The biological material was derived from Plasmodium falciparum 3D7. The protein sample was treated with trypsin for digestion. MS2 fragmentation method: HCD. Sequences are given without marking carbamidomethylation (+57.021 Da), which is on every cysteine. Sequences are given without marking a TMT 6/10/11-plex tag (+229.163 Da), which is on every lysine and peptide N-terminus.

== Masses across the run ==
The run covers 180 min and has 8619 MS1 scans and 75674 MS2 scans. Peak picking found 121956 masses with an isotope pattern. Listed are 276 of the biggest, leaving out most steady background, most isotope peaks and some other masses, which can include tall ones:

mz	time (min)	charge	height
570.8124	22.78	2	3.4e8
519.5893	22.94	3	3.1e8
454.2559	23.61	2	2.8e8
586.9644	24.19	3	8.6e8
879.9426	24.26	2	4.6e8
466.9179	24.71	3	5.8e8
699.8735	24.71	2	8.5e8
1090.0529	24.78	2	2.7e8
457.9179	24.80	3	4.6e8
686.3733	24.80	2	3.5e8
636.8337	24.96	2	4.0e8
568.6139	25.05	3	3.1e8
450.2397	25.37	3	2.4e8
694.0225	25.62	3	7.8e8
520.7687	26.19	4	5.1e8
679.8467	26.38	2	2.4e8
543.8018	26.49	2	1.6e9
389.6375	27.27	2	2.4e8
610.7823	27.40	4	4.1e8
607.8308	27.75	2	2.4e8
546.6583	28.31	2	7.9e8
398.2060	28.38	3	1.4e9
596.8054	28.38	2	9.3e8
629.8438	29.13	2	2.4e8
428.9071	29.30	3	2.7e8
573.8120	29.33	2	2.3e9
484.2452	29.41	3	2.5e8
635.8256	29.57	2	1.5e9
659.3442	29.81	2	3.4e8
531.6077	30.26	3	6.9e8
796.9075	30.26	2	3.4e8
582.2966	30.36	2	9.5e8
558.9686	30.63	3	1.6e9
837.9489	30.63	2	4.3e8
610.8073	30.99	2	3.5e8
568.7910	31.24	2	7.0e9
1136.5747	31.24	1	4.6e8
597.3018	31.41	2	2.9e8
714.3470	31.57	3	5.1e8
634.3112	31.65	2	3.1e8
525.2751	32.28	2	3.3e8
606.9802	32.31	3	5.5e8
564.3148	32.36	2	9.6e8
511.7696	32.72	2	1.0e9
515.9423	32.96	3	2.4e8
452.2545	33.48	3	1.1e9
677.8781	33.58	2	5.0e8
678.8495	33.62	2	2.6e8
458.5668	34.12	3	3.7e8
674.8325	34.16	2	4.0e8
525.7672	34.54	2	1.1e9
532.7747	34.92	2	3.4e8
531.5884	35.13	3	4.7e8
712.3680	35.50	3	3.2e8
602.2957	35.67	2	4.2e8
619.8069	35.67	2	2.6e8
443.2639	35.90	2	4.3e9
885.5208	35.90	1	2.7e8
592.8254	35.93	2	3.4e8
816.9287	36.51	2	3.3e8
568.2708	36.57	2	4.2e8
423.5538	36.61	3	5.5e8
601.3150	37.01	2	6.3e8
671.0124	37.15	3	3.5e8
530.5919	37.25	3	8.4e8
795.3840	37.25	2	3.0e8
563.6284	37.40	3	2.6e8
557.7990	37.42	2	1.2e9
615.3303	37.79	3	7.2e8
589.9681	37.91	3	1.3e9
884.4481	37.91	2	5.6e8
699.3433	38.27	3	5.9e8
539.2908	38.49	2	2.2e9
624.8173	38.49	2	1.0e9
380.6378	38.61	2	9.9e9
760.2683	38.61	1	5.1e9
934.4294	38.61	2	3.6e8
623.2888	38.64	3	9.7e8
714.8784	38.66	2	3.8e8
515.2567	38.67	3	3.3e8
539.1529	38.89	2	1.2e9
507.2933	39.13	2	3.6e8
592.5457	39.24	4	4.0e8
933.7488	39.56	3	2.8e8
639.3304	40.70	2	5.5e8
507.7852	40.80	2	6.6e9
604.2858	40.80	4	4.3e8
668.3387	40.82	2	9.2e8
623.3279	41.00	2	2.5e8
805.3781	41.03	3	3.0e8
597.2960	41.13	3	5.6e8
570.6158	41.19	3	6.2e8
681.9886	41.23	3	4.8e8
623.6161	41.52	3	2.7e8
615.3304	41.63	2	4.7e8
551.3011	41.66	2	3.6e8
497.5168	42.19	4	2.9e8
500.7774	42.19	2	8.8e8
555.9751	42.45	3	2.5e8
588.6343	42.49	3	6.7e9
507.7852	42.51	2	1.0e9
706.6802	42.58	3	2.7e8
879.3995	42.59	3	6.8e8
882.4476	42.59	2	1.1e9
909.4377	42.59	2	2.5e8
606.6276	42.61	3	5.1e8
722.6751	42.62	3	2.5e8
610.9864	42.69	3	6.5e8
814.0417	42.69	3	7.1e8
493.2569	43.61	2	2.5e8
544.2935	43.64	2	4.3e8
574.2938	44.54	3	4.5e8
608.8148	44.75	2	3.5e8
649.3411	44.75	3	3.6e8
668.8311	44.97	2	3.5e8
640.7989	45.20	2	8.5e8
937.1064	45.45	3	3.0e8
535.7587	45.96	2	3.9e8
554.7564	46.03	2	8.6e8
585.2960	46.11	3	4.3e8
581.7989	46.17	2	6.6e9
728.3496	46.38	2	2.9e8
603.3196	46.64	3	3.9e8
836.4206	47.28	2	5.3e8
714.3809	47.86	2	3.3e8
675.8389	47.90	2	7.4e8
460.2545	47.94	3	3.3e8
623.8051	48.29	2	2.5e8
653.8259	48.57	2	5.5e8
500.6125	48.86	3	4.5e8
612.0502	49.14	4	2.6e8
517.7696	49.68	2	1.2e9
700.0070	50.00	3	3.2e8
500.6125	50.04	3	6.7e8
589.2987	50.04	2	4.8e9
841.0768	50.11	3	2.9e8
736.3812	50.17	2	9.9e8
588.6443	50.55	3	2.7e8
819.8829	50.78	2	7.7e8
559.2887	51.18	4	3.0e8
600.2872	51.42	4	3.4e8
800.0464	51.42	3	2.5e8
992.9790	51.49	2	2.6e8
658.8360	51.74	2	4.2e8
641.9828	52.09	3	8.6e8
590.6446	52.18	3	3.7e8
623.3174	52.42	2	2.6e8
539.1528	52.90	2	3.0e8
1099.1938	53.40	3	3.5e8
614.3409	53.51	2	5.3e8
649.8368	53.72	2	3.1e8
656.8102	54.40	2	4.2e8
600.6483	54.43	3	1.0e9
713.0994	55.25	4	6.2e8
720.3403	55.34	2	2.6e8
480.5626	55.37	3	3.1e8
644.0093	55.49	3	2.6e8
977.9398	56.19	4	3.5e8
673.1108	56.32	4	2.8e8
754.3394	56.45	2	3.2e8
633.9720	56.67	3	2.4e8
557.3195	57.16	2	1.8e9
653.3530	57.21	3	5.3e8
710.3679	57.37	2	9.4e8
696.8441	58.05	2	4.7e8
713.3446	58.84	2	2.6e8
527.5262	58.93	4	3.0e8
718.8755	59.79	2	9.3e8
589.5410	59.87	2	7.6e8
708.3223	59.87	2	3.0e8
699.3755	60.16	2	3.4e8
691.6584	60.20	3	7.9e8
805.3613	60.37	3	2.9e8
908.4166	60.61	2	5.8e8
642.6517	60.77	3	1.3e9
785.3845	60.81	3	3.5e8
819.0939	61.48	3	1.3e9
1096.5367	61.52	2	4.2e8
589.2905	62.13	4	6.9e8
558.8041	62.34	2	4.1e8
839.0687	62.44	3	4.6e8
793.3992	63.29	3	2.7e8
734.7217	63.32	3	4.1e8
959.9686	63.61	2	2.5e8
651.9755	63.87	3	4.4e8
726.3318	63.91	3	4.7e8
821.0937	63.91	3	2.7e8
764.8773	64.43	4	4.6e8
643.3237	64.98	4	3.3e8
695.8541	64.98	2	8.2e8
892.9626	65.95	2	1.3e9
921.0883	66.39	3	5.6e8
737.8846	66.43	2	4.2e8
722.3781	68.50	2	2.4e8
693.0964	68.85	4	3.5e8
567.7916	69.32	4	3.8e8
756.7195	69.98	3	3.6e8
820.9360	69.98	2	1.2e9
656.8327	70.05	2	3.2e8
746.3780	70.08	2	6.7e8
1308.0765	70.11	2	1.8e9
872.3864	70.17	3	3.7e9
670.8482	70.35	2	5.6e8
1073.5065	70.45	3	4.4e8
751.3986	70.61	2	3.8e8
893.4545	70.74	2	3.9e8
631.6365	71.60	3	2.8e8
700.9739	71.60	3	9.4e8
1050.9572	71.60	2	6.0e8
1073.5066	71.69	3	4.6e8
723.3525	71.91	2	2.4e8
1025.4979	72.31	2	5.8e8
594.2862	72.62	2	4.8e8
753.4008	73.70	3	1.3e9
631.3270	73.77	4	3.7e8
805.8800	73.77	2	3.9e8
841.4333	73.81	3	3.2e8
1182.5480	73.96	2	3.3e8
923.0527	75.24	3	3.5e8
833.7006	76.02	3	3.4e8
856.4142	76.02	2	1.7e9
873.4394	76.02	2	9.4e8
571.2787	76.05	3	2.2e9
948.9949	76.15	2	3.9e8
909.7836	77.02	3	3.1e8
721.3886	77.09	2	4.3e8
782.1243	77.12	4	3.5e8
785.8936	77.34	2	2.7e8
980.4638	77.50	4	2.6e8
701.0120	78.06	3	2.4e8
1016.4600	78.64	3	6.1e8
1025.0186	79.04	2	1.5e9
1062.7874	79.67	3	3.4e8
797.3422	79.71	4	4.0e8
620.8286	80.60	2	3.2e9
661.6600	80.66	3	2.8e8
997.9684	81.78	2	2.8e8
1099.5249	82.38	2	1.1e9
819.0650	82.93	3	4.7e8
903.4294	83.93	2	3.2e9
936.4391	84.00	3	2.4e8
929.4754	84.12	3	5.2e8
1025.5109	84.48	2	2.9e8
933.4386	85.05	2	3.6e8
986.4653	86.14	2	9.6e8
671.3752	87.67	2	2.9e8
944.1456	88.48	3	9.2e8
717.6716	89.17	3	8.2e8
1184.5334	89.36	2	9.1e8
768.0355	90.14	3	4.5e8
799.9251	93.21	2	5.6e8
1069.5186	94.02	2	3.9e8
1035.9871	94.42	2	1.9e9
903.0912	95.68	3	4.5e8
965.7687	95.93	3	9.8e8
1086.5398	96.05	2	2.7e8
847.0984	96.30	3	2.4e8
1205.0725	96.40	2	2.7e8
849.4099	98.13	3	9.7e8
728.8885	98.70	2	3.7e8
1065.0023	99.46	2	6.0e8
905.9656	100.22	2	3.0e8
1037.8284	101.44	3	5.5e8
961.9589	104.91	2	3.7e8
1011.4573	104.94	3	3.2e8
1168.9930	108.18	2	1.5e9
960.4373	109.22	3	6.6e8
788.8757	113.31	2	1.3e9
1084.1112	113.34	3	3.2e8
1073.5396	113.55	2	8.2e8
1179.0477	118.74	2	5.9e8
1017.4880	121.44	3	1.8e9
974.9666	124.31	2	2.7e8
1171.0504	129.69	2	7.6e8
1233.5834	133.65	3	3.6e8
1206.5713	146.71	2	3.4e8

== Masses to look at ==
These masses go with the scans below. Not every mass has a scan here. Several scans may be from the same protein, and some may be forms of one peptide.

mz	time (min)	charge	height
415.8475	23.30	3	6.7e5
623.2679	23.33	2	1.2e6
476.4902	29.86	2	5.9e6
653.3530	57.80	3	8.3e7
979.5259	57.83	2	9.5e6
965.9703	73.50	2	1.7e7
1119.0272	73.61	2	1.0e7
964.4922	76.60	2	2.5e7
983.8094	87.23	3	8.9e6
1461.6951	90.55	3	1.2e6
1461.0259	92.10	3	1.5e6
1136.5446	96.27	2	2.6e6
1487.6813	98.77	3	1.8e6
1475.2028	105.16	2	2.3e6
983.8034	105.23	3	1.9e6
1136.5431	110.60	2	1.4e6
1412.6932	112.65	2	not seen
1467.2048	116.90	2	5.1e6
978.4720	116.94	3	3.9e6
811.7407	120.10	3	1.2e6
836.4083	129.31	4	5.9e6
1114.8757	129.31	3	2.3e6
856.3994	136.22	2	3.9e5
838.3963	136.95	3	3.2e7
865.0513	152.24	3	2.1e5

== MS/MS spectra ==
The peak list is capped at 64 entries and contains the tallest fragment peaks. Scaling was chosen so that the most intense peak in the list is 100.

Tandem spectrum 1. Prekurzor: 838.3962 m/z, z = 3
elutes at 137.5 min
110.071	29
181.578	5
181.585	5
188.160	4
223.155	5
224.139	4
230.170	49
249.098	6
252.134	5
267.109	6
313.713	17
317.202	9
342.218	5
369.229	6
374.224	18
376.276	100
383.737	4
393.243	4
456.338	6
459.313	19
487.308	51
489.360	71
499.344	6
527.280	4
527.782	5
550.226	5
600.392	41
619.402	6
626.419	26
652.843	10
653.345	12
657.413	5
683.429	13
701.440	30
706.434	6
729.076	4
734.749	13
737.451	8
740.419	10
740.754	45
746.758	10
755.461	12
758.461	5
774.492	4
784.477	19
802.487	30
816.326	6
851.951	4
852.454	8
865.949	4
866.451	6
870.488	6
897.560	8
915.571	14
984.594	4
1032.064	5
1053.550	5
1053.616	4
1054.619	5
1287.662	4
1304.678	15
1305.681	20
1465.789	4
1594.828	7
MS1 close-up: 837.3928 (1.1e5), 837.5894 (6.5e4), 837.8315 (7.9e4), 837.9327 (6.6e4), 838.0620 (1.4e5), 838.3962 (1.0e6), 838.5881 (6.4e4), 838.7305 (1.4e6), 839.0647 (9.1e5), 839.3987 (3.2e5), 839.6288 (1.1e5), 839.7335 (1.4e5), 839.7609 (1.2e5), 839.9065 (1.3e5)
Assigned peaks: [(110.071, "imm. H"), (230.170, "whole tag"), (249.098, "int. EH-18"), (267.109, "int. EH"), (313.713, "y3(2+)"), (317.202, "b1"), (369.229, "y4-18(2+)"), (374.224, "b2"), (376.276, "y1"), (459.313, "a3"), (487.308, "b3"), (489.360, "y2"), (527.280, "y7-98(2+)"), (527.782, "y7-98(2+) M+1"), (600.392, "b4"), (626.419, "y3"), (683.429, "b5-18"), (701.440, "b5"), (737.451, "y4-18"), (755.461, "y4"), (774.492, "a6"), (784.477, "b6-18"), (802.487, "b6"), (870.488, "y5"), (897.560, "b7-18"), (915.571, "b7"), (984.594, "b8-98"), (1053.550, "y7-98")]
Best hit: SGILTTLS(ph)S(ph)LS(ph)NDEHIK
Reliability: good

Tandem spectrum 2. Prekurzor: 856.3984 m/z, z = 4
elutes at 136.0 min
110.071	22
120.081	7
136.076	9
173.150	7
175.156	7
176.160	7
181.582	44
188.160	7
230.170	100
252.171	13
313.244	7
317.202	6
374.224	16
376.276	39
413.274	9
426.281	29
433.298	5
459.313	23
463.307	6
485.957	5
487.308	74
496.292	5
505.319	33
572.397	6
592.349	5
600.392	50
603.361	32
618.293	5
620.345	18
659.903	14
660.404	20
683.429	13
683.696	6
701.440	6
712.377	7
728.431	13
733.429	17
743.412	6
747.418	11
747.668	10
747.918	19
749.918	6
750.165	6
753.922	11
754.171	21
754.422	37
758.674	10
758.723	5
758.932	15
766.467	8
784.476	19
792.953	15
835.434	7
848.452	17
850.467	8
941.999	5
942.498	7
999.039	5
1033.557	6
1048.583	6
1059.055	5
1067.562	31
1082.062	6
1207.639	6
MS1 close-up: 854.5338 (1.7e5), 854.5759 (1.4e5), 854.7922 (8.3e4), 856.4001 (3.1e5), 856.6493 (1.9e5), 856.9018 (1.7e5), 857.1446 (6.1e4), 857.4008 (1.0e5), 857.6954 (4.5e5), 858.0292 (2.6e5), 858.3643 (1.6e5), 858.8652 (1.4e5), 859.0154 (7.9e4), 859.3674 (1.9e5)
Compared with scan 1, this peptide measures about 909.40 Da heavier. The peaks in common include scan 1's b1, b2, b3, b4, b5 and y1.
Assigned peaks: [(110.071, "imm. H"), (230.170, "whole tag"), (317.202, "b1"), (374.224, "b2"), (376.276, "y1"), (459.313, "a3"), (485.957, "y8(3+)"), (487.308, "b3"), (505.319, "y2"), (572.397, "a4"), (600.392, "b4"), (603.361, "y6(2+)"), (620.345, "y3"), (659.903, "y7(2+)"), (660.404, "y7(2+) M+1"), (683.429, "b5-18"), (701.440, "b5"), (728.431, "y8(2+)"), (733.429, "y4"), (784.476, "b6-98"), (792.953, "y9(2+)"), (848.452, "y5"), (850.467, "y10(2+)"), (941.999, "y12-98(2+)"), (942.498, "y12-98(2+) M+1")]
Best hit: SGILTT(ph)LS(ph)S(ph)LS(ph)NDEHIKDIDEK
Reliability: good

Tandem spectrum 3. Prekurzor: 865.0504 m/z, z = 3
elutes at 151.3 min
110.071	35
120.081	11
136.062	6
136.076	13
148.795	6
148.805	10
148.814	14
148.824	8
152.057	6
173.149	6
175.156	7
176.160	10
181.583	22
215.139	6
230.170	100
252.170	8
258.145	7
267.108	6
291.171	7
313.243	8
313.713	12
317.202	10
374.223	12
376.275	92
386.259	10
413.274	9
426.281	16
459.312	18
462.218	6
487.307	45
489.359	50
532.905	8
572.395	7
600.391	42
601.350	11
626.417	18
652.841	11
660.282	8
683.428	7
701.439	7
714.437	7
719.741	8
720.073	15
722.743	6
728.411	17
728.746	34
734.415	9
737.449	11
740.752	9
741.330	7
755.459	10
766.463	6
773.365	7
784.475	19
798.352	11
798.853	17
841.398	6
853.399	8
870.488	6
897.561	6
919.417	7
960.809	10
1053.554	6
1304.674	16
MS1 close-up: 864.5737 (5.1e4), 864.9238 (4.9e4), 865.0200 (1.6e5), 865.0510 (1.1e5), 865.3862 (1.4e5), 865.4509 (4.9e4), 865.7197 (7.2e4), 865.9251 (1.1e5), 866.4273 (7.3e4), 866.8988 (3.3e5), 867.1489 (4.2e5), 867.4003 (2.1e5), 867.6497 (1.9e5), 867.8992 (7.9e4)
Compared with scan 1, the neutral mass is about 79.96 Da heavier. The peaks in common include scan 1's b4, b5, y1, y2, y3, y3(2+), y4 and y5.
Assigned peaks: [(110.071, "imm. H"), (215.139, "int. LT"), (230.170, "whole tag"), (267.108, "int. EH"), (313.713, "y3(2+)"), (317.202, "b1"), (374.223, "b2"), (376.275, "y1"), (459.312, "a3"), (487.307, "b3"), (489.359, "y2"), (572.395, "a4"), (600.391, "b4"), (626.417, "y3"), (683.428, "b5-18"), (701.439, "b5"), (737.449, "y4-18"), (755.459, "y4"), (784.475, "b6-98"), (870.488, "y5"), (897.561, "b7-98"), (1053.554, "y7-98")]
Best hit: SGILTT(ph)LS(ph)S(ph)LS(ph)NDEHIK
Reliability: good

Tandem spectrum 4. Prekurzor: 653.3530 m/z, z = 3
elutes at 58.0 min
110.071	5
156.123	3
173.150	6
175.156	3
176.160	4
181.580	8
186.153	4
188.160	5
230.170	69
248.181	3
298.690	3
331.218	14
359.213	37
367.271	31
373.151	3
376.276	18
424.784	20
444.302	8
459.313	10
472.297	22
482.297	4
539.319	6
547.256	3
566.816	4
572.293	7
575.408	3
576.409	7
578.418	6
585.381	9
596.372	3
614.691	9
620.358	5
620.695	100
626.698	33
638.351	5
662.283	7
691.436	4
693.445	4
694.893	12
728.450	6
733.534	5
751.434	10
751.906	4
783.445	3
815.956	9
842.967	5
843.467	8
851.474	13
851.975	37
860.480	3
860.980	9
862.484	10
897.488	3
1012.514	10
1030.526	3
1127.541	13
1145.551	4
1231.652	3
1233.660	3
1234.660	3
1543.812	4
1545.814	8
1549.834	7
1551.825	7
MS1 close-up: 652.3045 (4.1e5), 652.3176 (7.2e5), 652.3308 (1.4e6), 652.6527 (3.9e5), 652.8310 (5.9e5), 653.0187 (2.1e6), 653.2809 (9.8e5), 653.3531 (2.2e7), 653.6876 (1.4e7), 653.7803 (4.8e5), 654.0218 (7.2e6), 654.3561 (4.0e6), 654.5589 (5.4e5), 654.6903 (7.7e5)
Assigned peaks: [(230.170, "whole tag"), (331.218, "a1"), (359.213, "b1"), (367.271, "y2(2+)"), (376.276, "y1"), (424.784, "y3(2+)"), (444.302, "a2"), (472.297, "b2"), (482.297, "y4(2+)"), (539.319, "y5(2+)"), (585.381, "b3"), (620.695, "precursor-98(3+)"), (638.351, "y7-98(2+)"), (694.893, "y8-98(2+)"), (733.534, "y2"), (751.434, "y9-98(2+)"), (783.445, "b5-98"), (897.488, "b6-98"), (1012.514, "b7-98"), (1127.541, "b8-98")]
Best hit: EIIS(ph)ENDDKK
Reliability: firm

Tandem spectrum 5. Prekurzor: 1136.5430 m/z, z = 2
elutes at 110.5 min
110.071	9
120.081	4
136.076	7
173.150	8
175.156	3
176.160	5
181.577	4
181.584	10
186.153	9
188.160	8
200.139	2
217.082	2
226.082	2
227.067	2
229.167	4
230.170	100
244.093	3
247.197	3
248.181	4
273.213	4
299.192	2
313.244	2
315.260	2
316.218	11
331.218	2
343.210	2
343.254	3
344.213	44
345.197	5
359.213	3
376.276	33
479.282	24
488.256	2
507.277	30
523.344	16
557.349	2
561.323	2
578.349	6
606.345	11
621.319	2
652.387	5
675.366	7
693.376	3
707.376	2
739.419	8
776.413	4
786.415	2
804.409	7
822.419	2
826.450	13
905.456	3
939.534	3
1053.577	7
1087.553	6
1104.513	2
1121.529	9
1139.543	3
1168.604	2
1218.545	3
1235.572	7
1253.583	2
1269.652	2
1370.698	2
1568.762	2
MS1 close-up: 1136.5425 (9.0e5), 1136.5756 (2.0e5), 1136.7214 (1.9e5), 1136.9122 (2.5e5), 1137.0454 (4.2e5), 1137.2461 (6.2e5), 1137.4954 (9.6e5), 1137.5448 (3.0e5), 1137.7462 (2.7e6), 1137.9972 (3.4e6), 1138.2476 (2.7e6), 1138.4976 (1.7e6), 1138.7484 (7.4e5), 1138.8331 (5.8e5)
Assigned peaks: [(120.081, "imm. F"), (136.076, "imm. Y"), (217.082, "int. SE"), (230.170, "whole tag"), (316.218, "a1"), (344.213, "b1"), (376.276, "y1"), (479.282, "a2"), (507.277, "b2"), (523.344, "y2"), (578.349, "a3"), (606.345, "b3"), (652.387, "y3"), (675.366, "b4-18"), (693.376, "b4"), (739.419, "y4"), (804.409, "b5-18"), (822.419, "b5"), (826.450, "y5"), (905.456, "b6-98"), (939.534, "y6"), (1053.577, "y7"), (1087.553, "precursor-98(2+)"), (1121.529, "b8-98"), (1168.604, "y8"), (1235.572, "b9-98"), (1269.652, "y9"), (1568.762, "y12-98")]
Best hit: NYVSET(ph)TDNISSEFK
Reliability: fair
Other contenders: NYVS(ph)ETTDNISSEFK (speculative)

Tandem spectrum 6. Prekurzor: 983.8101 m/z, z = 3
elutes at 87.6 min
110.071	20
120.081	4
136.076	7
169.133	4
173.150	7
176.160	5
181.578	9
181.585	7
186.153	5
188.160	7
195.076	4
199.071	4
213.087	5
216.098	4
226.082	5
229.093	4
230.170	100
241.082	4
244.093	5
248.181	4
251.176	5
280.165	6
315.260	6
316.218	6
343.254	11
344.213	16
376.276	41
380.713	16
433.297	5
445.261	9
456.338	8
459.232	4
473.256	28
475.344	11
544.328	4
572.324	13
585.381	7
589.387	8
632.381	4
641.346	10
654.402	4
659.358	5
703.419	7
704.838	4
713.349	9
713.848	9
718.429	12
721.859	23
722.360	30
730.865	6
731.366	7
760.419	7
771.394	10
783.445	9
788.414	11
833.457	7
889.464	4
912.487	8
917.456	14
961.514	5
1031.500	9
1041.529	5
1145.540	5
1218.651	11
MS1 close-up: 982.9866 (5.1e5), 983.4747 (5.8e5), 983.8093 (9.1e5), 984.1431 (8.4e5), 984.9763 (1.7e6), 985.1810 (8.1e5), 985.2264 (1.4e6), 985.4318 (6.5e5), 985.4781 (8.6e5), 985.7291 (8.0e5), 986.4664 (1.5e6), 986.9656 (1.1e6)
Assigned peaks: [(120.081, "imm. F"), (230.170, "whole tag"), (316.218, "a1"), (344.213, "b1"), (376.276, "y1"), (445.261, "a2"), (473.256, "b2"), (475.344, "y2"), (544.328, "a3"), (572.324, "b3"), (589.387, "y3"), (641.346, "b4-98"), (659.358, "y10(2+)"), (718.429, "y4"), (788.414, "b5-98"), (833.457, "y5"), (917.456, "b6-98"), (961.514, "y6"), (1031.500, "b7-98"), (1145.540, "b8-98"), (1218.651, "y9")]
Best hit: NEVS(ph)FENNEM(ox)IVSGIQDENVK
Reliability: good

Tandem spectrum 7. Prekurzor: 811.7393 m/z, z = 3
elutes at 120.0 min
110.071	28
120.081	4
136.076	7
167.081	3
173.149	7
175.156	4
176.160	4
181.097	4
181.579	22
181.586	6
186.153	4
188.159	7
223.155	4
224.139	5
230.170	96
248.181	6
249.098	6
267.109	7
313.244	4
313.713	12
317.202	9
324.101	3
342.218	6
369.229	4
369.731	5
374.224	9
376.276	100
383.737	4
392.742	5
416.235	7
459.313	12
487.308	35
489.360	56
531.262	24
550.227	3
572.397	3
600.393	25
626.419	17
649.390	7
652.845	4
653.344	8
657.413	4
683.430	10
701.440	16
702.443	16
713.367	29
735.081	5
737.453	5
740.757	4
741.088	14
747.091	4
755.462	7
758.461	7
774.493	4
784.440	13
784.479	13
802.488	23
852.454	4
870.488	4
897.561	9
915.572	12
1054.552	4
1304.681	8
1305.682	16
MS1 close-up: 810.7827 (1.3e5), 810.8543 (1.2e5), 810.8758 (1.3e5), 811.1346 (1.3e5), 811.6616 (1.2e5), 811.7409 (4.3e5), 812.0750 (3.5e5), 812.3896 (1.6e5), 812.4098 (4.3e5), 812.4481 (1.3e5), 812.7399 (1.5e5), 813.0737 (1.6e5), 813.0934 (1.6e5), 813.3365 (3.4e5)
Assigned peaks: [(110.071, "imm. H"), (230.170, "whole tag"), (249.098, "int. EH-18"), (267.109, "int. EH"), (313.713, "y3(2+)"), (317.202, "b1"), (369.229, "y4-18(2+)"), (374.224, "b2"), (376.276, "y1"), (459.313, "a3"), (487.308, "b3"), (489.360, "y2"), (572.397, "a4"), (600.393, "b4"), (626.419, "y3"), (683.430, "b5-18"), (701.440, "b5"), (737.453, "y4-18"), (755.462, "y4"), (774.493, "a6"), (784.479, "b6-18"), (802.488, "b6"), (870.488, "y5"), (897.561, "b7-18"), (915.572, "b7")]
Best hit: SGILTTLS(ph)S(ph)LSNDEHIK
Reliability: tentative
Other contenders: SGILTTLSS(ph)LS(ph)NDEHIK (speculative); SGILTTLS(ph)SLS(ph)NDEHIK (speculative)

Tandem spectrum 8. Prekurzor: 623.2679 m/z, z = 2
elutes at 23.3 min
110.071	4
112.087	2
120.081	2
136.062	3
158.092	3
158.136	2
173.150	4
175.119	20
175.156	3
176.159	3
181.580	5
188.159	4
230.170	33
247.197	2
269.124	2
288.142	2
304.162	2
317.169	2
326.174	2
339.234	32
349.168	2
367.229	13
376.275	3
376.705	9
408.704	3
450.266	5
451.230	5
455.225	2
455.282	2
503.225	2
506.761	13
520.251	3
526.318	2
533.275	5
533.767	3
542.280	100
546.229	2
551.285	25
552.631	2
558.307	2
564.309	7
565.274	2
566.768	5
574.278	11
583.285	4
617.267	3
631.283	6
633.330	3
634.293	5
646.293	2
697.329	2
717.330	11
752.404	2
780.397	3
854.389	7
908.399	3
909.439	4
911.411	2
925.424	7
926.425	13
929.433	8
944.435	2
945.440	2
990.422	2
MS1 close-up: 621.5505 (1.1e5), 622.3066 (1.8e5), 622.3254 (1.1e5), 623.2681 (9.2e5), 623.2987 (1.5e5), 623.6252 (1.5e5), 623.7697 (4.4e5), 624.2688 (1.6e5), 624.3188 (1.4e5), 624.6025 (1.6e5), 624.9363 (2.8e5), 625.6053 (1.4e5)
Assigned peaks: [(110.071, "imm. H"), (112.087, "imm. R-17"), (120.081, "imm. F"), (158.092, "y1-17"), (175.119, "y1"), (230.170, "whole tag"), (304.162, "y2"), (339.234, "a1"), (349.168, "b4-98(2+)"), (367.229, "b1"), (450.266, "b2-64"), (451.230, "y3"), (520.251, "y4-98"), (564.309, "b3-64"), (574.278, "precursor-98(2+)"), (634.293, "y5-98"), (697.329, "b4-98")]
Best hit: HM(ox)NS(ph)FER
Reliability: firm

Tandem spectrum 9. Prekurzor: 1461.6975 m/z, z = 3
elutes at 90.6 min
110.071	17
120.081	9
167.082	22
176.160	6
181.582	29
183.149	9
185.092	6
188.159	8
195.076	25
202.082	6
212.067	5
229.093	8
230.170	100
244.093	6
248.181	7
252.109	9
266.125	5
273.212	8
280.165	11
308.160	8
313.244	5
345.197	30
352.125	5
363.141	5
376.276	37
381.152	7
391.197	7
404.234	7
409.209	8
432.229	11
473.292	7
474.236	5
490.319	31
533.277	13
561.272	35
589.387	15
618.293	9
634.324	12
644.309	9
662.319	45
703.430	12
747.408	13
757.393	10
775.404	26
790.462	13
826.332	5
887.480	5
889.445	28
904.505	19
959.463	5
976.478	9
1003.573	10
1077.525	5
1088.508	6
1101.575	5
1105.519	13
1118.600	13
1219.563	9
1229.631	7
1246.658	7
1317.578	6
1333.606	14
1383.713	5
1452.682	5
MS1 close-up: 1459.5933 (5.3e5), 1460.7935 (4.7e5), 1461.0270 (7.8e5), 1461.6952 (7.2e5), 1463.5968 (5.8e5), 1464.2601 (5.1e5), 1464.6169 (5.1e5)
Assigned peaks: [(110.071, "imm. H"), (120.081, "imm. F"), (202.082, "int. NS"), (229.093, "int. NN"), (230.170, "whole tag"), (244.093, "int. EN"), (252.109, "int. NH"), (266.125, "int. HQ"), (345.197, "b1"), (363.141, "int. ENH-18"), (376.276, "y1"), (381.152, "int. ENH"), (404.234, "a2"), (432.229, "b2"), (473.292, "y2-17"), (490.319, "y2"), (533.277, "a3"), (561.272, "b3"), (589.387, "y3"), (634.324, "a4"), (644.309, "b4-18"), (662.319, "b4"), (703.430, "y4"), (747.408, "a5"), (757.393, "b5-18"), (775.404, "b5"), (790.462, "y5"), (887.480, "y6-17"), (889.445, "b6"), (904.505, "y6"), (976.478, "b7"), (1003.573, "y7"), (1077.525, "a8"), (1101.575, "y8-17"), (1105.519, "b8"), (1118.600, "y8"), (1219.563, "b9"), (1229.631, "y9-17"), (1246.658, "y9"), (1333.606, "b10"), (1383.713, "y10")]
Best hit: DSETLNSENNFVQGNSLPS(ph)PITTENHQDVNSNVNK at M+2
Reliability: tentative
Other contenders: DSETLNSENNFVQGNS(ph)LPSPITTENHQDVNSNVNK at M+2 (speculative); DSETLNSENNFVQGNSLPSPIT(ph)TENHQDVNSNVNK at M+2 (speculative); DSETLNSENNFVQGNSLPSPITT(ph)ENHQDVNSNVNK at M+2 (speculative)

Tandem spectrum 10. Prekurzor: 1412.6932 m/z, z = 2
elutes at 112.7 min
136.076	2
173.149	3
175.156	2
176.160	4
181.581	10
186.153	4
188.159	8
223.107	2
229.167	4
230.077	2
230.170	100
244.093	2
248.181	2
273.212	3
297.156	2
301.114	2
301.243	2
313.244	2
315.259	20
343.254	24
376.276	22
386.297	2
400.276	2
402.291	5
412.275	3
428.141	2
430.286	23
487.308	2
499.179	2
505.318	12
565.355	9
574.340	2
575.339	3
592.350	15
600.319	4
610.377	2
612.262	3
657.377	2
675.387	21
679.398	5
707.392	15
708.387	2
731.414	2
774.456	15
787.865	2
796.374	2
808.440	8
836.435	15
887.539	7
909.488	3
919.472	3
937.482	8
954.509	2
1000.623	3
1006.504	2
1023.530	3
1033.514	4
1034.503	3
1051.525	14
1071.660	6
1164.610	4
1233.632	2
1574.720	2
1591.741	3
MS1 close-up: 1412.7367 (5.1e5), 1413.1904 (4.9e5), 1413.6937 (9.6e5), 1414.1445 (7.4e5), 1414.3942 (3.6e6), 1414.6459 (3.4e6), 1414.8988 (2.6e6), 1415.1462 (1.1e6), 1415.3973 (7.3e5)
Assigned peaks: [(136.076, "imm. Y"), (230.077, "int. ND"), (230.170, "whole tag"), (244.093, "int. NE"), (301.114, "int. NDA"), (315.259, "a1"), (343.254, "b1"), (376.276, "y1"), (402.291, "a2"), (412.275, "b2-18"), (430.286, "b2"), (487.308, "y2-18"), (505.318, "y2"), (565.355, "a3"), (574.340, "y3-18"), (575.339, "b3-18"), (592.350, "y3"), (675.387, "y4-64"), (679.398, "a4"), (707.392, "b4"), (774.456, "y5-64"), (808.440, "a5"), (836.435, "b5"), (887.539, "y6-64"), (909.488, "a6"), (919.472, "b6-18"), (937.482, "b6"), (1000.623, "y7-64"), (1023.530, "a7"), (1033.514, "b7-18"), (1034.503, "b7-17"), (1051.525, "b7"), (1071.660, "y8-64"), (1164.610, "b8"), (1233.632, "b9-98"), (1591.741, "b12-98")]
Best hit: ISYNETNLS(ph)ENDALIVM(ox)SEK
Reliability: firm

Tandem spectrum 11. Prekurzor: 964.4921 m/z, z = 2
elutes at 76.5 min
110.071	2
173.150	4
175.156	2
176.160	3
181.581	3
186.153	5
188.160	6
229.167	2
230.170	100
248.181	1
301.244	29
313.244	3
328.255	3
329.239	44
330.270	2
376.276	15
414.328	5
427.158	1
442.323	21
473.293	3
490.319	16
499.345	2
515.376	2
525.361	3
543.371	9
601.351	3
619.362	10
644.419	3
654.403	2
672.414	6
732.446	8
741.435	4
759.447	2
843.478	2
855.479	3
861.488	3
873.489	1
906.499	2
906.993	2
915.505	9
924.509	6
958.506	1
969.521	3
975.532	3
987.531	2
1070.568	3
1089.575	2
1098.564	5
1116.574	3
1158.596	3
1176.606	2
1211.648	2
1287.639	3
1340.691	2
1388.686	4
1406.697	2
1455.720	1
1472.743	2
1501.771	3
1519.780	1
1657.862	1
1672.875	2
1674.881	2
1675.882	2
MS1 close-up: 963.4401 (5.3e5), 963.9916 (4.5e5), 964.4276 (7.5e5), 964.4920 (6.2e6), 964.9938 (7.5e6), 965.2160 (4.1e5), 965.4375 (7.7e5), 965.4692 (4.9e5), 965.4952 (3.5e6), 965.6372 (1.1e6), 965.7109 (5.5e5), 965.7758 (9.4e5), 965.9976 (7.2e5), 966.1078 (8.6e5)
Assigned peaks: [(230.170, "whole tag"), (301.244, "a1"), (329.239, "b1"), (376.276, "y1"), (414.328, "a2"), (442.323, "b2"), (473.293, "y2-17"), (490.319, "y2"), (515.376, "a3"), (525.361, "b3-18"), (543.371, "b3"), (601.351, "y3-18"), (619.362, "y3"), (644.419, "a4"), (654.403, "b4-18"), (672.414, "b4"), (732.446, "y4"), (741.435, "b5-98"), (843.478, "y5-18"), (855.479, "b6-98"), (861.488, "y5"), (915.505, "precursor-98(2+)"), (958.506, "y6-17"), (969.521, "b7-98"), (975.532, "y6"), (1089.575, "y7"), (1098.564, "b8-98"), (1158.596, "y8-98"), (1211.648, "b9-98"), (1287.639, "y9-98"), (1340.691, "b10-98"), (1388.686, "y10-98"), (1501.771, "y11-98")]
Best hit: VITES(ph)NNELENK
Reliability: firm

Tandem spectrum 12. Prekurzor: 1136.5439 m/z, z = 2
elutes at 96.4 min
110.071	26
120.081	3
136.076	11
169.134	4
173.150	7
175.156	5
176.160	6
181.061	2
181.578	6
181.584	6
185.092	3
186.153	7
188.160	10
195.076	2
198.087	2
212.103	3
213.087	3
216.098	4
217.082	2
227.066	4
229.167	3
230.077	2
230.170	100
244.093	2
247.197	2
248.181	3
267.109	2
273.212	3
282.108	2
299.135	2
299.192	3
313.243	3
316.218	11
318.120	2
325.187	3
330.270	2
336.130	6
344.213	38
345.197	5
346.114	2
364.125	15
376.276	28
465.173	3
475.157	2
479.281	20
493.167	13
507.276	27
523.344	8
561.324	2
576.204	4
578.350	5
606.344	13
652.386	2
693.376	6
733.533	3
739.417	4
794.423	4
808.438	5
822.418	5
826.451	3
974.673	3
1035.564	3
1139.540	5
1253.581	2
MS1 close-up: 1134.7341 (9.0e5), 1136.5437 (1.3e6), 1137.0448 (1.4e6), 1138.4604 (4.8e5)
Assigned peaks: [(120.081, "imm. F"), (136.076, "imm. Y"), (230.170, "whole tag"), (316.218, "a1"), (344.213, "b1"), (376.276, "y1"), (479.281, "a2"), (507.276, "b2"), (523.344, "y2"), (578.350, "a3"), (606.344, "b3"), (652.386, "y3"), (693.376, "b4"), (739.417, "y4"), (794.423, "a5"), (808.438, "y5-98"), (822.418, "b5"), (1035.564, "y7-98"), (1139.540, "b8"), (1253.581, "b9")]
Best hit: NYVSETTDNIS(ph)SEFK
Reliability: good

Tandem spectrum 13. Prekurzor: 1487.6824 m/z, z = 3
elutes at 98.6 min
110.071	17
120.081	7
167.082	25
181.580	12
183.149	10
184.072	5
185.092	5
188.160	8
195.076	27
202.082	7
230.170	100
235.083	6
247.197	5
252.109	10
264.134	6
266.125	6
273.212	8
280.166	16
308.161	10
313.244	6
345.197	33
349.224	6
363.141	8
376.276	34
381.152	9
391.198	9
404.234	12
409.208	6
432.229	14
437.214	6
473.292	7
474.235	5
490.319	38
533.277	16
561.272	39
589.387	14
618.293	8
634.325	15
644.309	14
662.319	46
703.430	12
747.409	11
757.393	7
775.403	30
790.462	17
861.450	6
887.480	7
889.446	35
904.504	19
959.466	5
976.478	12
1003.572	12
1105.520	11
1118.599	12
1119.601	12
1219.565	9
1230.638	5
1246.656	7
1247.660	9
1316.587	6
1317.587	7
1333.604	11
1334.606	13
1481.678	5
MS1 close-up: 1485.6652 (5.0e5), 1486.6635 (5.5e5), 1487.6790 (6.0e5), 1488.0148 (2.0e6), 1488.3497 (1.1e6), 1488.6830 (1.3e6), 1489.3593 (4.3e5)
Assigned peaks: [(110.071, "imm. H"), (120.081, "imm. F"), (184.072, "int. NS-18"), (202.082, "int. NS"), (230.170, "whole tag"), (252.109, "int. NH"), (266.125, "int. HQ"), (345.197, "b1"), (363.141, "int. ENH-18"), (376.276, "y1"), (381.152, "int. ENH"), (404.234, "a2"), (432.229, "b2"), (473.292, "y2-17"), (490.319, "y2"), (533.277, "a3"), (561.272, "b3"), (589.387, "y3"), (634.325, "a4"), (644.309, "b4-18"), (662.319, "b4"), (703.430, "y4"), (747.409, "a5"), (757.393, "b5-18"), (775.403, "b5"), (790.462, "y5"), (861.450, "a6"), (887.480, "y6-17"), (889.446, "b6"), (904.504, "y6"), (976.478, "b7"), (1003.572, "y7"), (1105.520, "b8"), (1118.599, "y8"), (1119.601, "y8 M+1"), (1219.565, "b9"), (1246.656, "y9"), (1247.660, "y9 M+1"), (1316.587, "b10-17"), (1317.587, "b10-17 M+1"), (1333.604, "b10"), (1334.606, "b10 M+1"), (1481.678, "precursor-18(3+)")]
Best hit: DSETLNSENNFVQGNS(ph)LPS(ph)PITTENHQDVNSNVNK
Reliability: tentative
Other contenders: DSETLNSENNFVQGNSLPS(ph)PIT(ph)TENHQDVNSNVNK (speculative); DSETLNSENNFVQGNSLPS(ph)PITT(ph)ENHQDVNSNVNK (speculative); DSETLNSENNFVQGNS(ph)LPSPIT(ph)TENHQDVNSNVNK (speculative)

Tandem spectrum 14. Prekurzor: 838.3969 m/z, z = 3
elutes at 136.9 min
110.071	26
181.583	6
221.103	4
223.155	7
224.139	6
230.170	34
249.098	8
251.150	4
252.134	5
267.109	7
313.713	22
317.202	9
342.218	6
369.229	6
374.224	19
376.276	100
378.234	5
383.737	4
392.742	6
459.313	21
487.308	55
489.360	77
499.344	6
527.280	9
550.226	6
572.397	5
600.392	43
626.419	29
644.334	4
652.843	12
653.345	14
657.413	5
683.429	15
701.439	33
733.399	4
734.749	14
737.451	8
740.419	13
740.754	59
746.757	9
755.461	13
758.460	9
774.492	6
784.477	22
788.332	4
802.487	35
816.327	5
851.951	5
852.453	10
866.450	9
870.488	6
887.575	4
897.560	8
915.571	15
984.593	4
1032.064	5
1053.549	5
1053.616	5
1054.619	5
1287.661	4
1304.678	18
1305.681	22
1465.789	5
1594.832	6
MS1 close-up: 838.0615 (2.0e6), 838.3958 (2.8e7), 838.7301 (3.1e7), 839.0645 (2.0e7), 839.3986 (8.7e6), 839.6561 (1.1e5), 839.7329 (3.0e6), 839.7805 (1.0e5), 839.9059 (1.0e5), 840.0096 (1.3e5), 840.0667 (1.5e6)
The same precursor as scan 1. Recurring here: that scan's b6, b7, y1, y2, y3, y3(2+), y4 and y5.
Assigned peaks: [(110.071, "imm. H"), (223.155, "int. HI-28"), (230.170, "whole tag"), (249.098, "int. EH-18"), (251.150, "int. HI"), (267.109, "int. EH"), (313.713, "y3(2+)"), (317.202, "b1"), (369.229, "y4-18(2+)"), (374.224, "b2"), (376.276, "y1"), (378.234, "y4(2+)"), (459.313, "a3"), (487.308, "b3"), (489.360, "y2"), (527.280, "y7-98(2+)"), (572.397, "a4"), (600.392, "b4"), (626.419, "y3"), (683.429, "b5-18"), (701.439, "b5"), (737.451, "y4-18"), (755.461, "y4"), (774.492, "a6"), (784.477, "b6-18"), (802.487, "b6"), (870.488, "y5"), (887.575, "a7"), (897.560, "b7-18"), (915.571, "b7"), (984.593, "b8-98"), (1053.549, "y7-98")]
Best hit: SGILTTLS(ph)S(ph)LS(ph)NDEHIK
Reliability: good

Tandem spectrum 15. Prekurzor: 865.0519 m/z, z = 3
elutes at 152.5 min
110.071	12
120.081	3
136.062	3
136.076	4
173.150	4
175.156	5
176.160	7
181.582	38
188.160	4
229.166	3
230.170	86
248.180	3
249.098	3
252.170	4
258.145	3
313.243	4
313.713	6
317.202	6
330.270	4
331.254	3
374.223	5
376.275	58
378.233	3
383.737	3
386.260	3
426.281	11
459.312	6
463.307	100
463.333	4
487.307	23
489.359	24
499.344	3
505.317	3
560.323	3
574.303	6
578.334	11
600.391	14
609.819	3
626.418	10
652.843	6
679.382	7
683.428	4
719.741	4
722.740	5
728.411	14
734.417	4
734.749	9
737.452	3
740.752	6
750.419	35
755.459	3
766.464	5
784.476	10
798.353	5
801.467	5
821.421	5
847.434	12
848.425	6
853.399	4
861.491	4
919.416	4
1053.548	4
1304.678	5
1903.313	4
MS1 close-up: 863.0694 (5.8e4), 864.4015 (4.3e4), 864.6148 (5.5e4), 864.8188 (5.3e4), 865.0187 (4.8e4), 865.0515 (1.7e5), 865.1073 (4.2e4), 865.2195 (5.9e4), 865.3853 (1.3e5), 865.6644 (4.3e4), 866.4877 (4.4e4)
Same precursor as scan 3. A modification may sit on another residue here, which would move the fragments between the two sites. Recurring here: scan 3's b2, b3, b4, y1, y2, y3, y3(2+) and y4.
Assigned peaks: [(110.071, "imm. H"), (230.170, "whole tag"), (313.713, "y3(2+)"), (317.202, "b1"), (374.223, "b2"), (376.275, "y1"), (378.233, "y4(2+)"), (459.312, "a3"), (487.307, "b3"), (489.359, "y2"), (600.391, "b4"), (626.418, "y3"), (683.428, "b5-98"), (737.452, "y4-18"), (755.459, "y4"), (784.476, "b6-98"), (1053.548, "y7-98")]
Best hit: SGILT(ph)TLS(ph)S(ph)LS(ph)NDEHIK
Reliability: tentative
Other contenders: SGILTT(ph)LS(ph)S(ph)LS(ph)NDEHIK (speculative)

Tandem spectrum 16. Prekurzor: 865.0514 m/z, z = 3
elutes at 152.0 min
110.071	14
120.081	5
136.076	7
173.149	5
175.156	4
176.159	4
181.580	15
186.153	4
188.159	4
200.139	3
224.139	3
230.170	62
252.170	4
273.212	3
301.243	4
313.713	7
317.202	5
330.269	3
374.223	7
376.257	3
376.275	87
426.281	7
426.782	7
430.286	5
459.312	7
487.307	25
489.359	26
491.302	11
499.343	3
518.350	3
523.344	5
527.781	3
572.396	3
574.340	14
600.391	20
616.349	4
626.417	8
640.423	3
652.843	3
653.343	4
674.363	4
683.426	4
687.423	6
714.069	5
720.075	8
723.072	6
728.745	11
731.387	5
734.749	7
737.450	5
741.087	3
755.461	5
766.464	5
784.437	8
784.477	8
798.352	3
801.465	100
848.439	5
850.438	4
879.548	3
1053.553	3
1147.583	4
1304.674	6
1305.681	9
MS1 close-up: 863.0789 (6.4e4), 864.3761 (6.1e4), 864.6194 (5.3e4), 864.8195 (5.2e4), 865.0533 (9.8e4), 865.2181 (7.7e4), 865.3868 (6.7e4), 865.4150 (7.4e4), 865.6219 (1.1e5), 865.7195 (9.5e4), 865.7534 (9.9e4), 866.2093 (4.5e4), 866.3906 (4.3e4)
Same precursor as scan 3. A modification may sit on another residue here, which would move the fragments between the two sites. Shared peaks include that scan's b2, b3, b4, y1, y2, y3, y3(2+) and y4.
Assigned peaks: [(110.071, "imm. H"), (230.170, "whole tag"), (313.713, "y3(2+)"), (317.202, "b1"), (374.223, "b2"), (376.275, "y1"), (459.312, "a3"), (487.307, "b3"), (489.359, "y2"), (572.396, "a4"), (600.391, "b4"), (626.417, "y3"), (683.426, "b5-98"), (737.450, "y4-18"), (755.461, "y4"), (784.477, "b6-98"), (1053.553, "y7-98")]
Best hit: SGILT(ph)TLS(ph)S(ph)LS(ph)NDEHIK
Reliability: tentative
Other contenders: SGILTT(ph)LS(ph)S(ph)LS(ph)NDEHIK (speculative)

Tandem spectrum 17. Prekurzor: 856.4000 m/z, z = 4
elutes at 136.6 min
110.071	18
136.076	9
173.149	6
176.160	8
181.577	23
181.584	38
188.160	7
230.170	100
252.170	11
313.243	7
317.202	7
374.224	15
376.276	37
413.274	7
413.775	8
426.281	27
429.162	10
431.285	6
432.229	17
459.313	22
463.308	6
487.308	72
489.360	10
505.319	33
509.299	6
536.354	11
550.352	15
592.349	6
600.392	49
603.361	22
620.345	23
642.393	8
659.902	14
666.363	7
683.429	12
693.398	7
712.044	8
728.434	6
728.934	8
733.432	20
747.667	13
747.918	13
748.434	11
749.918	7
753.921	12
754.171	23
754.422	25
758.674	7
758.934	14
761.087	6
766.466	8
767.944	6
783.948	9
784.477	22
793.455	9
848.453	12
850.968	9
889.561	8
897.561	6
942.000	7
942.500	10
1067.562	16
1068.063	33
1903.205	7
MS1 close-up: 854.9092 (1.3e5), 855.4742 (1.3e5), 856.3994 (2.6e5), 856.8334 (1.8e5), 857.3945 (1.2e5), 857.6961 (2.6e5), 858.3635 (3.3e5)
Same precursor as scan 2. Recurring here: scan 2's y1, y2, y3, y4, y5, y6(2+), y7(2+) and y8(2+).
Assigned peaks: [(110.071, "imm. H"), (230.170, "whole tag"), (317.202, "b1"), (374.224, "b2"), (376.276, "y1"), (459.313, "a3"), (487.308, "b3"), (505.319, "y2"), (600.392, "b4"), (603.361, "y6(2+)"), (620.345, "y3"), (659.902, "y7(2+)"), (683.429, "b5-18"), (728.434, "y8(2+)"), (728.934, "y8(2+) M+1"), (733.432, "y4"), (783.948, "y9-18(2+)"), (784.477, "b6-98"), (848.453, "y5"), (897.561, "b7-98"), (942.000, "y12-98(2+)"), (942.500, "y12-98(2+) M+1")]
Best hit: SGILTT(ph)LS(ph)S(ph)LS(ph)NDEHIKDIDEK
Reliability: tentative
Other contenders: SGILT(ph)TLS(ph)S(ph)LS(ph)NDEHIKDIDEK (tentative)

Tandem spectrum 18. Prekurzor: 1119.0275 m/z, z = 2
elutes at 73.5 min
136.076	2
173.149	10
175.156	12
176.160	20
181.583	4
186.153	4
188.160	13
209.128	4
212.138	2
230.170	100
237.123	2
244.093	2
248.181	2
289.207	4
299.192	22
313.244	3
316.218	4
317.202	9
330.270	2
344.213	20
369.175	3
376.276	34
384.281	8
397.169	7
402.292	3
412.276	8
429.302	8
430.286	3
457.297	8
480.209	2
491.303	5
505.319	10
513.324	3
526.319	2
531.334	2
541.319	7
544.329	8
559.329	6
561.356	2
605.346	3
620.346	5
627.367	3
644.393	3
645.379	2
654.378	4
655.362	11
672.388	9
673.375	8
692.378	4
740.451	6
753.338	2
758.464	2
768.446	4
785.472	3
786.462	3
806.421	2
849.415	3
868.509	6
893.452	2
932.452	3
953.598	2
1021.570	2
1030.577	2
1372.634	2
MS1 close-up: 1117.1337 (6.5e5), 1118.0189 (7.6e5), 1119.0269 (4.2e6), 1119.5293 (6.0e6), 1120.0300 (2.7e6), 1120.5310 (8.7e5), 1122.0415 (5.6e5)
Assigned peaks: [(136.076, "imm. Y"), (230.170, "whole tag"), (289.207, "a1"), (317.202, "b1"), (376.276, "y1"), (402.292, "a2"), (412.276, "b2-18"), (430.286, "b2"), (491.303, "y2"), (531.334, "a3"), (541.319, "b3-18"), (559.329, "b3"), (605.346, "y3"), (645.379, "a4"), (655.362, "b4-18"), (673.375, "b4"), (692.378, "y4"), (758.464, "a5"), (768.446, "b5-18"), (786.462, "b5"), (806.421, "y5"), (893.452, "y6")]
Best hit: SIENIY(ph)NSNSNSNDK
Reliability: tentative
Other contenders: S(ph)IENIYNSNSNSNDK (speculative); SIENIYNS(ph)NSNSNDK (speculative)

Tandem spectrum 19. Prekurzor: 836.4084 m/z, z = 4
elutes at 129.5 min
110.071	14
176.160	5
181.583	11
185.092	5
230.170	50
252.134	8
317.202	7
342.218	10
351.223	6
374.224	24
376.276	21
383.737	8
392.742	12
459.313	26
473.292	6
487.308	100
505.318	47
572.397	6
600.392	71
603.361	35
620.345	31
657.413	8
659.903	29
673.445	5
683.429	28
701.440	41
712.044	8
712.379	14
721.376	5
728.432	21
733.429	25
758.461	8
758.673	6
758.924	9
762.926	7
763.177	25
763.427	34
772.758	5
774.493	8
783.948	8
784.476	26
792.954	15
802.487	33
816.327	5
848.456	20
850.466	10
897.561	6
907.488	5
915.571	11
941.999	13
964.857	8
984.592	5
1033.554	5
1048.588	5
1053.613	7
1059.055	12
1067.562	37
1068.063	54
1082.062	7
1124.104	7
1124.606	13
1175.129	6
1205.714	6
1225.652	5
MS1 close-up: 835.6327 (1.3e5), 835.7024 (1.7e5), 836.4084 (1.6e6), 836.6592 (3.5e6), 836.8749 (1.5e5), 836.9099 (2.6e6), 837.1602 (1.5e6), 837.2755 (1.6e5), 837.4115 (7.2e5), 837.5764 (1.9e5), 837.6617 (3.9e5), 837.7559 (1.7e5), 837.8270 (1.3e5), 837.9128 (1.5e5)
Relative to scan 2, this peptide measures about 79.96 Da lighter. Shared peaks include that scan's y3, y4, y5, y6(2+), y7(2+), y8(2+), y9(2+) and y10(2+).
Assigned peaks: [(110.071, "imm. H"), (230.170, "whole tag"), (317.202, "b1"), (374.224, "b2"), (376.276, "y1"), (459.313, "a3"), (473.292, "int. KD"), (487.308, "b3"), (505.318, "y2"), (572.397, "a4"), (600.392, "b4"), (603.361, "y6(2+)"), (620.345, "y3"), (659.903, "y7(2+)"), (673.445, "a5"), (683.429, "b5-18"), (701.440, "b5"), (728.432, "y8(2+)"), (733.429, "y4"), (774.493, "a6"), (783.948, "y9-18(2+)"), (784.476, "b6-18"), (792.954, "y9(2+)"), (802.487, "b6"), (848.456, "y5"), (850.466, "y10(2+)"), (897.561, "b7-18"), (907.488, "y11(2+)"), (915.571, "b7"), (941.999, "y12-98(2+)"), (984.592, "b8-98"), (1205.714, "y6")]
Best hit: SGILTTLS(ph)S(ph)LS(ph)NDEHIKDIDEK
Reliability: good

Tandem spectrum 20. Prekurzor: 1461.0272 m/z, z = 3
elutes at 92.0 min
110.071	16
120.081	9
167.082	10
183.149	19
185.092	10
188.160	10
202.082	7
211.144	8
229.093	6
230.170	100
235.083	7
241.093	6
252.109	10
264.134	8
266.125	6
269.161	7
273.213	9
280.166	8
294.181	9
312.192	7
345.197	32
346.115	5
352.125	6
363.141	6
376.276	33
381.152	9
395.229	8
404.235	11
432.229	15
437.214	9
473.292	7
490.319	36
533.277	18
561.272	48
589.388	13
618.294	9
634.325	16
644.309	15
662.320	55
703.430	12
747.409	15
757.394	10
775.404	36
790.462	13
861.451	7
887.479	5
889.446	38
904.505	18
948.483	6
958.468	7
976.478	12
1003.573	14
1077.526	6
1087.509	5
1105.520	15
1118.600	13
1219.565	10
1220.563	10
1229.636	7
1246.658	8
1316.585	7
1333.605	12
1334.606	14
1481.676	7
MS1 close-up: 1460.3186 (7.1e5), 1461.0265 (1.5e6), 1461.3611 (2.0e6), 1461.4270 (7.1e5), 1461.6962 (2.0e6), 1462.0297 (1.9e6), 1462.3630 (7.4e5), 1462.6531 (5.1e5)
Assigned peaks: [(110.071, "imm. H"), (120.081, "imm. F"), (183.149, "int. LP-28"), (202.082, "int. NS"), (211.144, "int. LP"), (229.093, "int. NN"), (230.170, "whole tag"), (252.109, "int. NH"), (266.125, "int. HQ"), (294.181, "int. PIT-18"), (312.192, "int. PIT"), (345.197, "b1"), (363.141, "int. ENH-18"), (376.276, "y1"), (381.152, "int. ENH"), (404.235, "a2"), (432.229, "b2"), (473.292, "y2-17"), (490.319, "y2"), (533.277, "a3"), (561.272, "b3"), (589.388, "y3"), (634.325, "a4"), (644.309, "b4-18"), (662.320, "b4"), (703.430, "y4"), (747.409, "a5"), (757.394, "b5-18"), (775.404, "b5"), (790.462, "y5"), (861.451, "a6"), (887.479, "y6-17"), (889.446, "b6"), (904.505, "y6"), (948.483, "a7"), (958.468, "b7-18"), (976.478, "b7"), (1003.573, "y7"), (1077.526, "a8"), (1087.509, "b8-18"), (1105.520, "b8"), (1118.600, "y8"), (1219.565, "b9"), (1220.563, "b9 M+1"), (1229.636, "y9-17"), (1246.658, "y9"), (1316.585, "b10-17"), (1333.605, "b10"), (1334.606, "b10 M+1")]
Best hit: DSETLNSENNFVQGNSLPS(ph)PITTENHQDVNSNVNK
Reliability: tentative
Other contenders: DSETLNSENNFVQGNS(ph)LPSPITTENHQDVNSNVNK (speculative); DSETLNSENNFVQGNSLPSPIT(ph)TENHQDVNSNVNK (speculative); DSETLNSENNFVQGNSLPSPITT(ph)ENHQDVNSNVNK (speculative)

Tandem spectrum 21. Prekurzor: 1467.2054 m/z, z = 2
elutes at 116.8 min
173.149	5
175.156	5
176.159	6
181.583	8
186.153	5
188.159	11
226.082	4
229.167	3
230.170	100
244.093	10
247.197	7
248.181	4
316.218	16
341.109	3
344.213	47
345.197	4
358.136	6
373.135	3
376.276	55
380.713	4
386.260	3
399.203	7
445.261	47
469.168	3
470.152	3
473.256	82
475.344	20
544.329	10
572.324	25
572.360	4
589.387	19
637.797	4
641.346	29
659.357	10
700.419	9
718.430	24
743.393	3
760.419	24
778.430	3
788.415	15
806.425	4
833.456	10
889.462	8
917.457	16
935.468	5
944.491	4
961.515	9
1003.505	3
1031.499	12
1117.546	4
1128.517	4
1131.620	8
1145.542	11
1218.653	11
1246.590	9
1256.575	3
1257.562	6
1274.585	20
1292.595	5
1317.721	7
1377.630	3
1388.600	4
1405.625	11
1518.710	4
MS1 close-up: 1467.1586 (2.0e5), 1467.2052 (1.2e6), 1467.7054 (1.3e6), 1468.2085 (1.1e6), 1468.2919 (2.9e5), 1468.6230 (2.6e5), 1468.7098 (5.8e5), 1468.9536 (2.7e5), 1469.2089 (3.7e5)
Relative to scan 6, the neutral mass is about 16.01 Da lighter. The peaks in common include that scan's b3, y1, y2, y3, y4, y5, y6 and y9.
Assigned peaks: [(226.082, "int. EN-18"), (230.170, "whole tag"), (244.093, "int. EN"), (316.218, "a1"), (344.213, "b1"), (358.136, "int. ENN"), (373.135, "int. QDE"), (376.276, "y1"), (445.261, "a2"), (473.256, "b2"), (475.344, "y2"), (544.329, "a3"), (572.324, "b3"), (572.360, "y3-17"), (589.387, "y3"), (641.346, "b4-98"), (700.419, "y4-18"), (718.430, "y4"), (788.415, "b5-98"), (833.456, "y5"), (917.457, "b6-98"), (944.491, "y6-17"), (961.515, "y6"), (1031.499, "b7-98"), (1131.620, "y8"), (1145.542, "b8-98"), (1218.653, "y9"), (1274.585, "b9-98"), (1317.721, "y10"), (1405.625, "b10-98"), (1518.710, "b11-98")]
Best hit: NEVS(ph)FENNEMIVSGIQDENVK
Reliability: firm

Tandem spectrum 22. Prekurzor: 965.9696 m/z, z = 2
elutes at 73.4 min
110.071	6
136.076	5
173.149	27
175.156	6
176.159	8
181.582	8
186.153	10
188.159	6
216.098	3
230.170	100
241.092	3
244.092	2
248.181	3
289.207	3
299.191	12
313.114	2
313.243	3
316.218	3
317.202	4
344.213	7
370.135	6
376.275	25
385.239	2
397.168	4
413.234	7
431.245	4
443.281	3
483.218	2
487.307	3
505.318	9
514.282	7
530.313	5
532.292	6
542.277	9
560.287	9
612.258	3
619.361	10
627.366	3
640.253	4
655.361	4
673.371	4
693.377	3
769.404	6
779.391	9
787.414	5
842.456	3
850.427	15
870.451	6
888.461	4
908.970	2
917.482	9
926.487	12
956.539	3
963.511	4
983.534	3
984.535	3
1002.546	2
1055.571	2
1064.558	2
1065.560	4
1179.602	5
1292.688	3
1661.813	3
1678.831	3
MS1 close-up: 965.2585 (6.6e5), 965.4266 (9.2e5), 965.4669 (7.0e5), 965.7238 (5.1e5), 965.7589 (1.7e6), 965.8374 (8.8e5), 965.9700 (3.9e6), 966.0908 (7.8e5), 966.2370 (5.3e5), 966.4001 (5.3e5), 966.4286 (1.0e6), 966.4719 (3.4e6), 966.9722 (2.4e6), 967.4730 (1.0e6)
Assigned peaks: [(230.170, "whole tag"), (376.275, "y1"), (397.168, "b1"), (413.234, "b2-98"), (483.218, "a2"), (487.307, "y2-18"), (505.318, "y2"), (542.277, "b3-98"), (612.258, "a3"), (619.361, "y3"), (640.253, "b3"), (655.361, "b4-98"), (769.404, "b5-98"), (779.391, "y4"), (850.427, "y5"), (870.451, "b6-98"), (963.511, "y6"), (983.534, "b7-98"), (984.535, "b7-98 M+1"), (1064.558, "y7")]
Best hit: S(ph)NELNTIACNEK
Reliability: fair
Other contenders: SNELNT(ph)IACNEK (speculative)

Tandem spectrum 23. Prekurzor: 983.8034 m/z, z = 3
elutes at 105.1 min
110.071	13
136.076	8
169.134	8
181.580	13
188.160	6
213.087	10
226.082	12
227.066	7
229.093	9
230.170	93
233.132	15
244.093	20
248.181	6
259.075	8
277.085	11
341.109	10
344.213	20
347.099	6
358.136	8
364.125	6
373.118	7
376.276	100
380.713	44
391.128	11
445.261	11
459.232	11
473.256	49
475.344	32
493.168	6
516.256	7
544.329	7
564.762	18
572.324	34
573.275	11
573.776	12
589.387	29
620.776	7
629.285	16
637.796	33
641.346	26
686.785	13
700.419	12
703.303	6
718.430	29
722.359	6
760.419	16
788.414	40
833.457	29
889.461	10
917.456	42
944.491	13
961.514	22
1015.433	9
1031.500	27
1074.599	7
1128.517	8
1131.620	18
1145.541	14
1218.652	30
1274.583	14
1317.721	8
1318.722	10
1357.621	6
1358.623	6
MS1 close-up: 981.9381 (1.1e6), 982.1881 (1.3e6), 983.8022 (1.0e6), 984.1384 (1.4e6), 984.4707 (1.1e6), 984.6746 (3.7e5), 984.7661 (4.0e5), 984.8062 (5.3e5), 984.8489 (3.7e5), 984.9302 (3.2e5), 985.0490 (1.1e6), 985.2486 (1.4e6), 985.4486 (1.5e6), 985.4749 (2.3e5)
Same precursor as scan 6, but 18 min later. Recurring here: that scan's b3, y1, y2, y3, y4, y5, y6 and y9.
Assigned peaks: [(226.082, "int. EN-18"), (229.093, "int. NN"), (230.170, "whole tag"), (244.093, "int. EN"), (259.075, "int. EM(ox)-18"), (277.085, "int. EM(ox)"), (344.213, "b1"), (358.136, "int. ENN"), (373.118, "int. NEM(ox)-18"), (376.276, "y1"), (391.128, "int. NEM(ox)"), (445.261, "a2"), (473.256, "b2"), (475.344, "y2"), (544.329, "a3"), (572.324, "b3"), (589.387, "y3"), (641.346, "b4-98"), (700.419, "y4-18"), (718.430, "y4"), (788.414, "b5-98"), (833.457, "y5"), (917.456, "b6-98"), (944.491, "y6-17"), (961.514, "y6"), (1015.433, "b6"), (1031.500, "b7-98"), (1074.599, "y7"), (1131.620, "y8"), (1145.541, "b8-98"), (1218.652, "y9"), (1274.583, "b9-98"), (1317.721, "y10"), (1318.722, "y10 M+1")]
Best hit: NEVS(ph)FENNEM(ox)IVSGIQDENVK
Reliability: firm

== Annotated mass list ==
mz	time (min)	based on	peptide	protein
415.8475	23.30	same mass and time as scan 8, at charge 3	HM(ox)NS(ph)FER	Uncharacterized protein (Q8IKW4)
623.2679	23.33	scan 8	HM(ox)NS(ph)FER	Uncharacterized protein (Q8IKW4)
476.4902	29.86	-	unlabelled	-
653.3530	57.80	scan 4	EIIS(ph)ENDDKK	Uncharacterized protein (Q8IKW4)
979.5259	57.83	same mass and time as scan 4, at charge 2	EIIS(ph)ENDDKK	Uncharacterized protein (Q8IKW4)
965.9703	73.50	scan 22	S(ph)NELNTIACNEK (site uncertain)	Uncharacterized protein (Q8IKW4)
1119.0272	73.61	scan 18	SIENIY(ph)NSNSNSNDK (site uncertain)	Uncharacterized protein (Q8IKW4)
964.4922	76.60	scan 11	VITES(ph)NNELENK	Uncharacterized protein (Q8IKW4)
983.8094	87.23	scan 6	NEVS(ph)FENNEM(ox)IVSGIQDENVK	Uncharacterized protein (Q8IKW4)
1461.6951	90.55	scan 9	DSETLNSENNFVQGNSLPS(ph)PITTENHQDVNSNVNK at M+2 (site uncertain)	Uncharacterized protein (Q8IKW4)
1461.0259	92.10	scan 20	DSETLNSENNFVQGNSLPS(ph)PITTENHQDVNSNVNK (site uncertain)	Uncharacterized protein (Q8IKW4)
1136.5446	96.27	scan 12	NYVSETTDNIS(ph)SEFK	Uncharacterized protein (Q8IKW4)
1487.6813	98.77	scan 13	DSETLNSENNFVQGNS(ph)LPS(ph)PITTENHQDVNSNVNK (site uncertain)	Uncharacterized protein (Q8IKW4)
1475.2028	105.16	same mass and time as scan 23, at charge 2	NEVS(ph)FENNEM(ox)IVSGIQDENVK	Uncharacterized protein (Q8IKW4)
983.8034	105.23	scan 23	NEVS(ph)FENNEM(ox)IVSGIQDENVK	Uncharacterized protein (Q8IKW4)
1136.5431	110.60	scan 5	NYVSET(ph)TDNISSEFK (site uncertain)	Uncharacterized protein (Q8IKW4)
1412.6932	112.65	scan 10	ISYNETNLS(ph)ENDALIVM(ox)SEK	Uncharacterized protein (Q8IKW4)
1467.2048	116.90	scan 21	NEVS(ph)FENNEMIVSGIQDENVK	Uncharacterized protein (Q8IKW4)
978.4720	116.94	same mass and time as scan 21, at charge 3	NEVS(ph)FENNEMIVSGIQDENVK	Uncharacterized protein (Q8IKW4)
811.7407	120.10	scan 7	SGILTTLS(ph)S(ph)LSNDEHIK (site uncertain)	Uncharacterized protein (Q8IKW4)
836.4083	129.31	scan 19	SGILTTLS(ph)S(ph)LS(ph)NDEHIKDIDEK	Uncharacterized protein (Q8IKW4)
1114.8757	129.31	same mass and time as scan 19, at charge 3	SGILTTLS(ph)S(ph)LS(ph)NDEHIKDIDEK	Uncharacterized protein (Q8IKW4)
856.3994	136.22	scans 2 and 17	SGILTT(ph)LS(ph)S(ph)LS(ph)NDEHIKDIDEK	Uncharacterized protein (Q8IKW4)
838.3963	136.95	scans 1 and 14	SGILTTLS(ph)S(ph)LS(ph)NDEHIK	Uncharacterized protein (Q8IKW4)
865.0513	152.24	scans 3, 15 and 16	SGILTT(ph)LS(ph)S(ph)LS(ph)NDEHIK	Uncharacterized protein (Q8IKW4)

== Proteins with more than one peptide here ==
- Scans 1, 2, 3, 4, 5, 6, 7, 8, 9, 10, 11, 12, 13, 14, 15, 16, 17, 18, 19, 20, 21, 22 and 23: 11 peptides of Uncharacterized protein (PF3D7_1451200, Q8IKW4). These scans cover residues 62-73, 90-104, 142-173, 202-236, 295-315, 330-341, 343-362, 619-625 and 767-781 of its 1504 residues.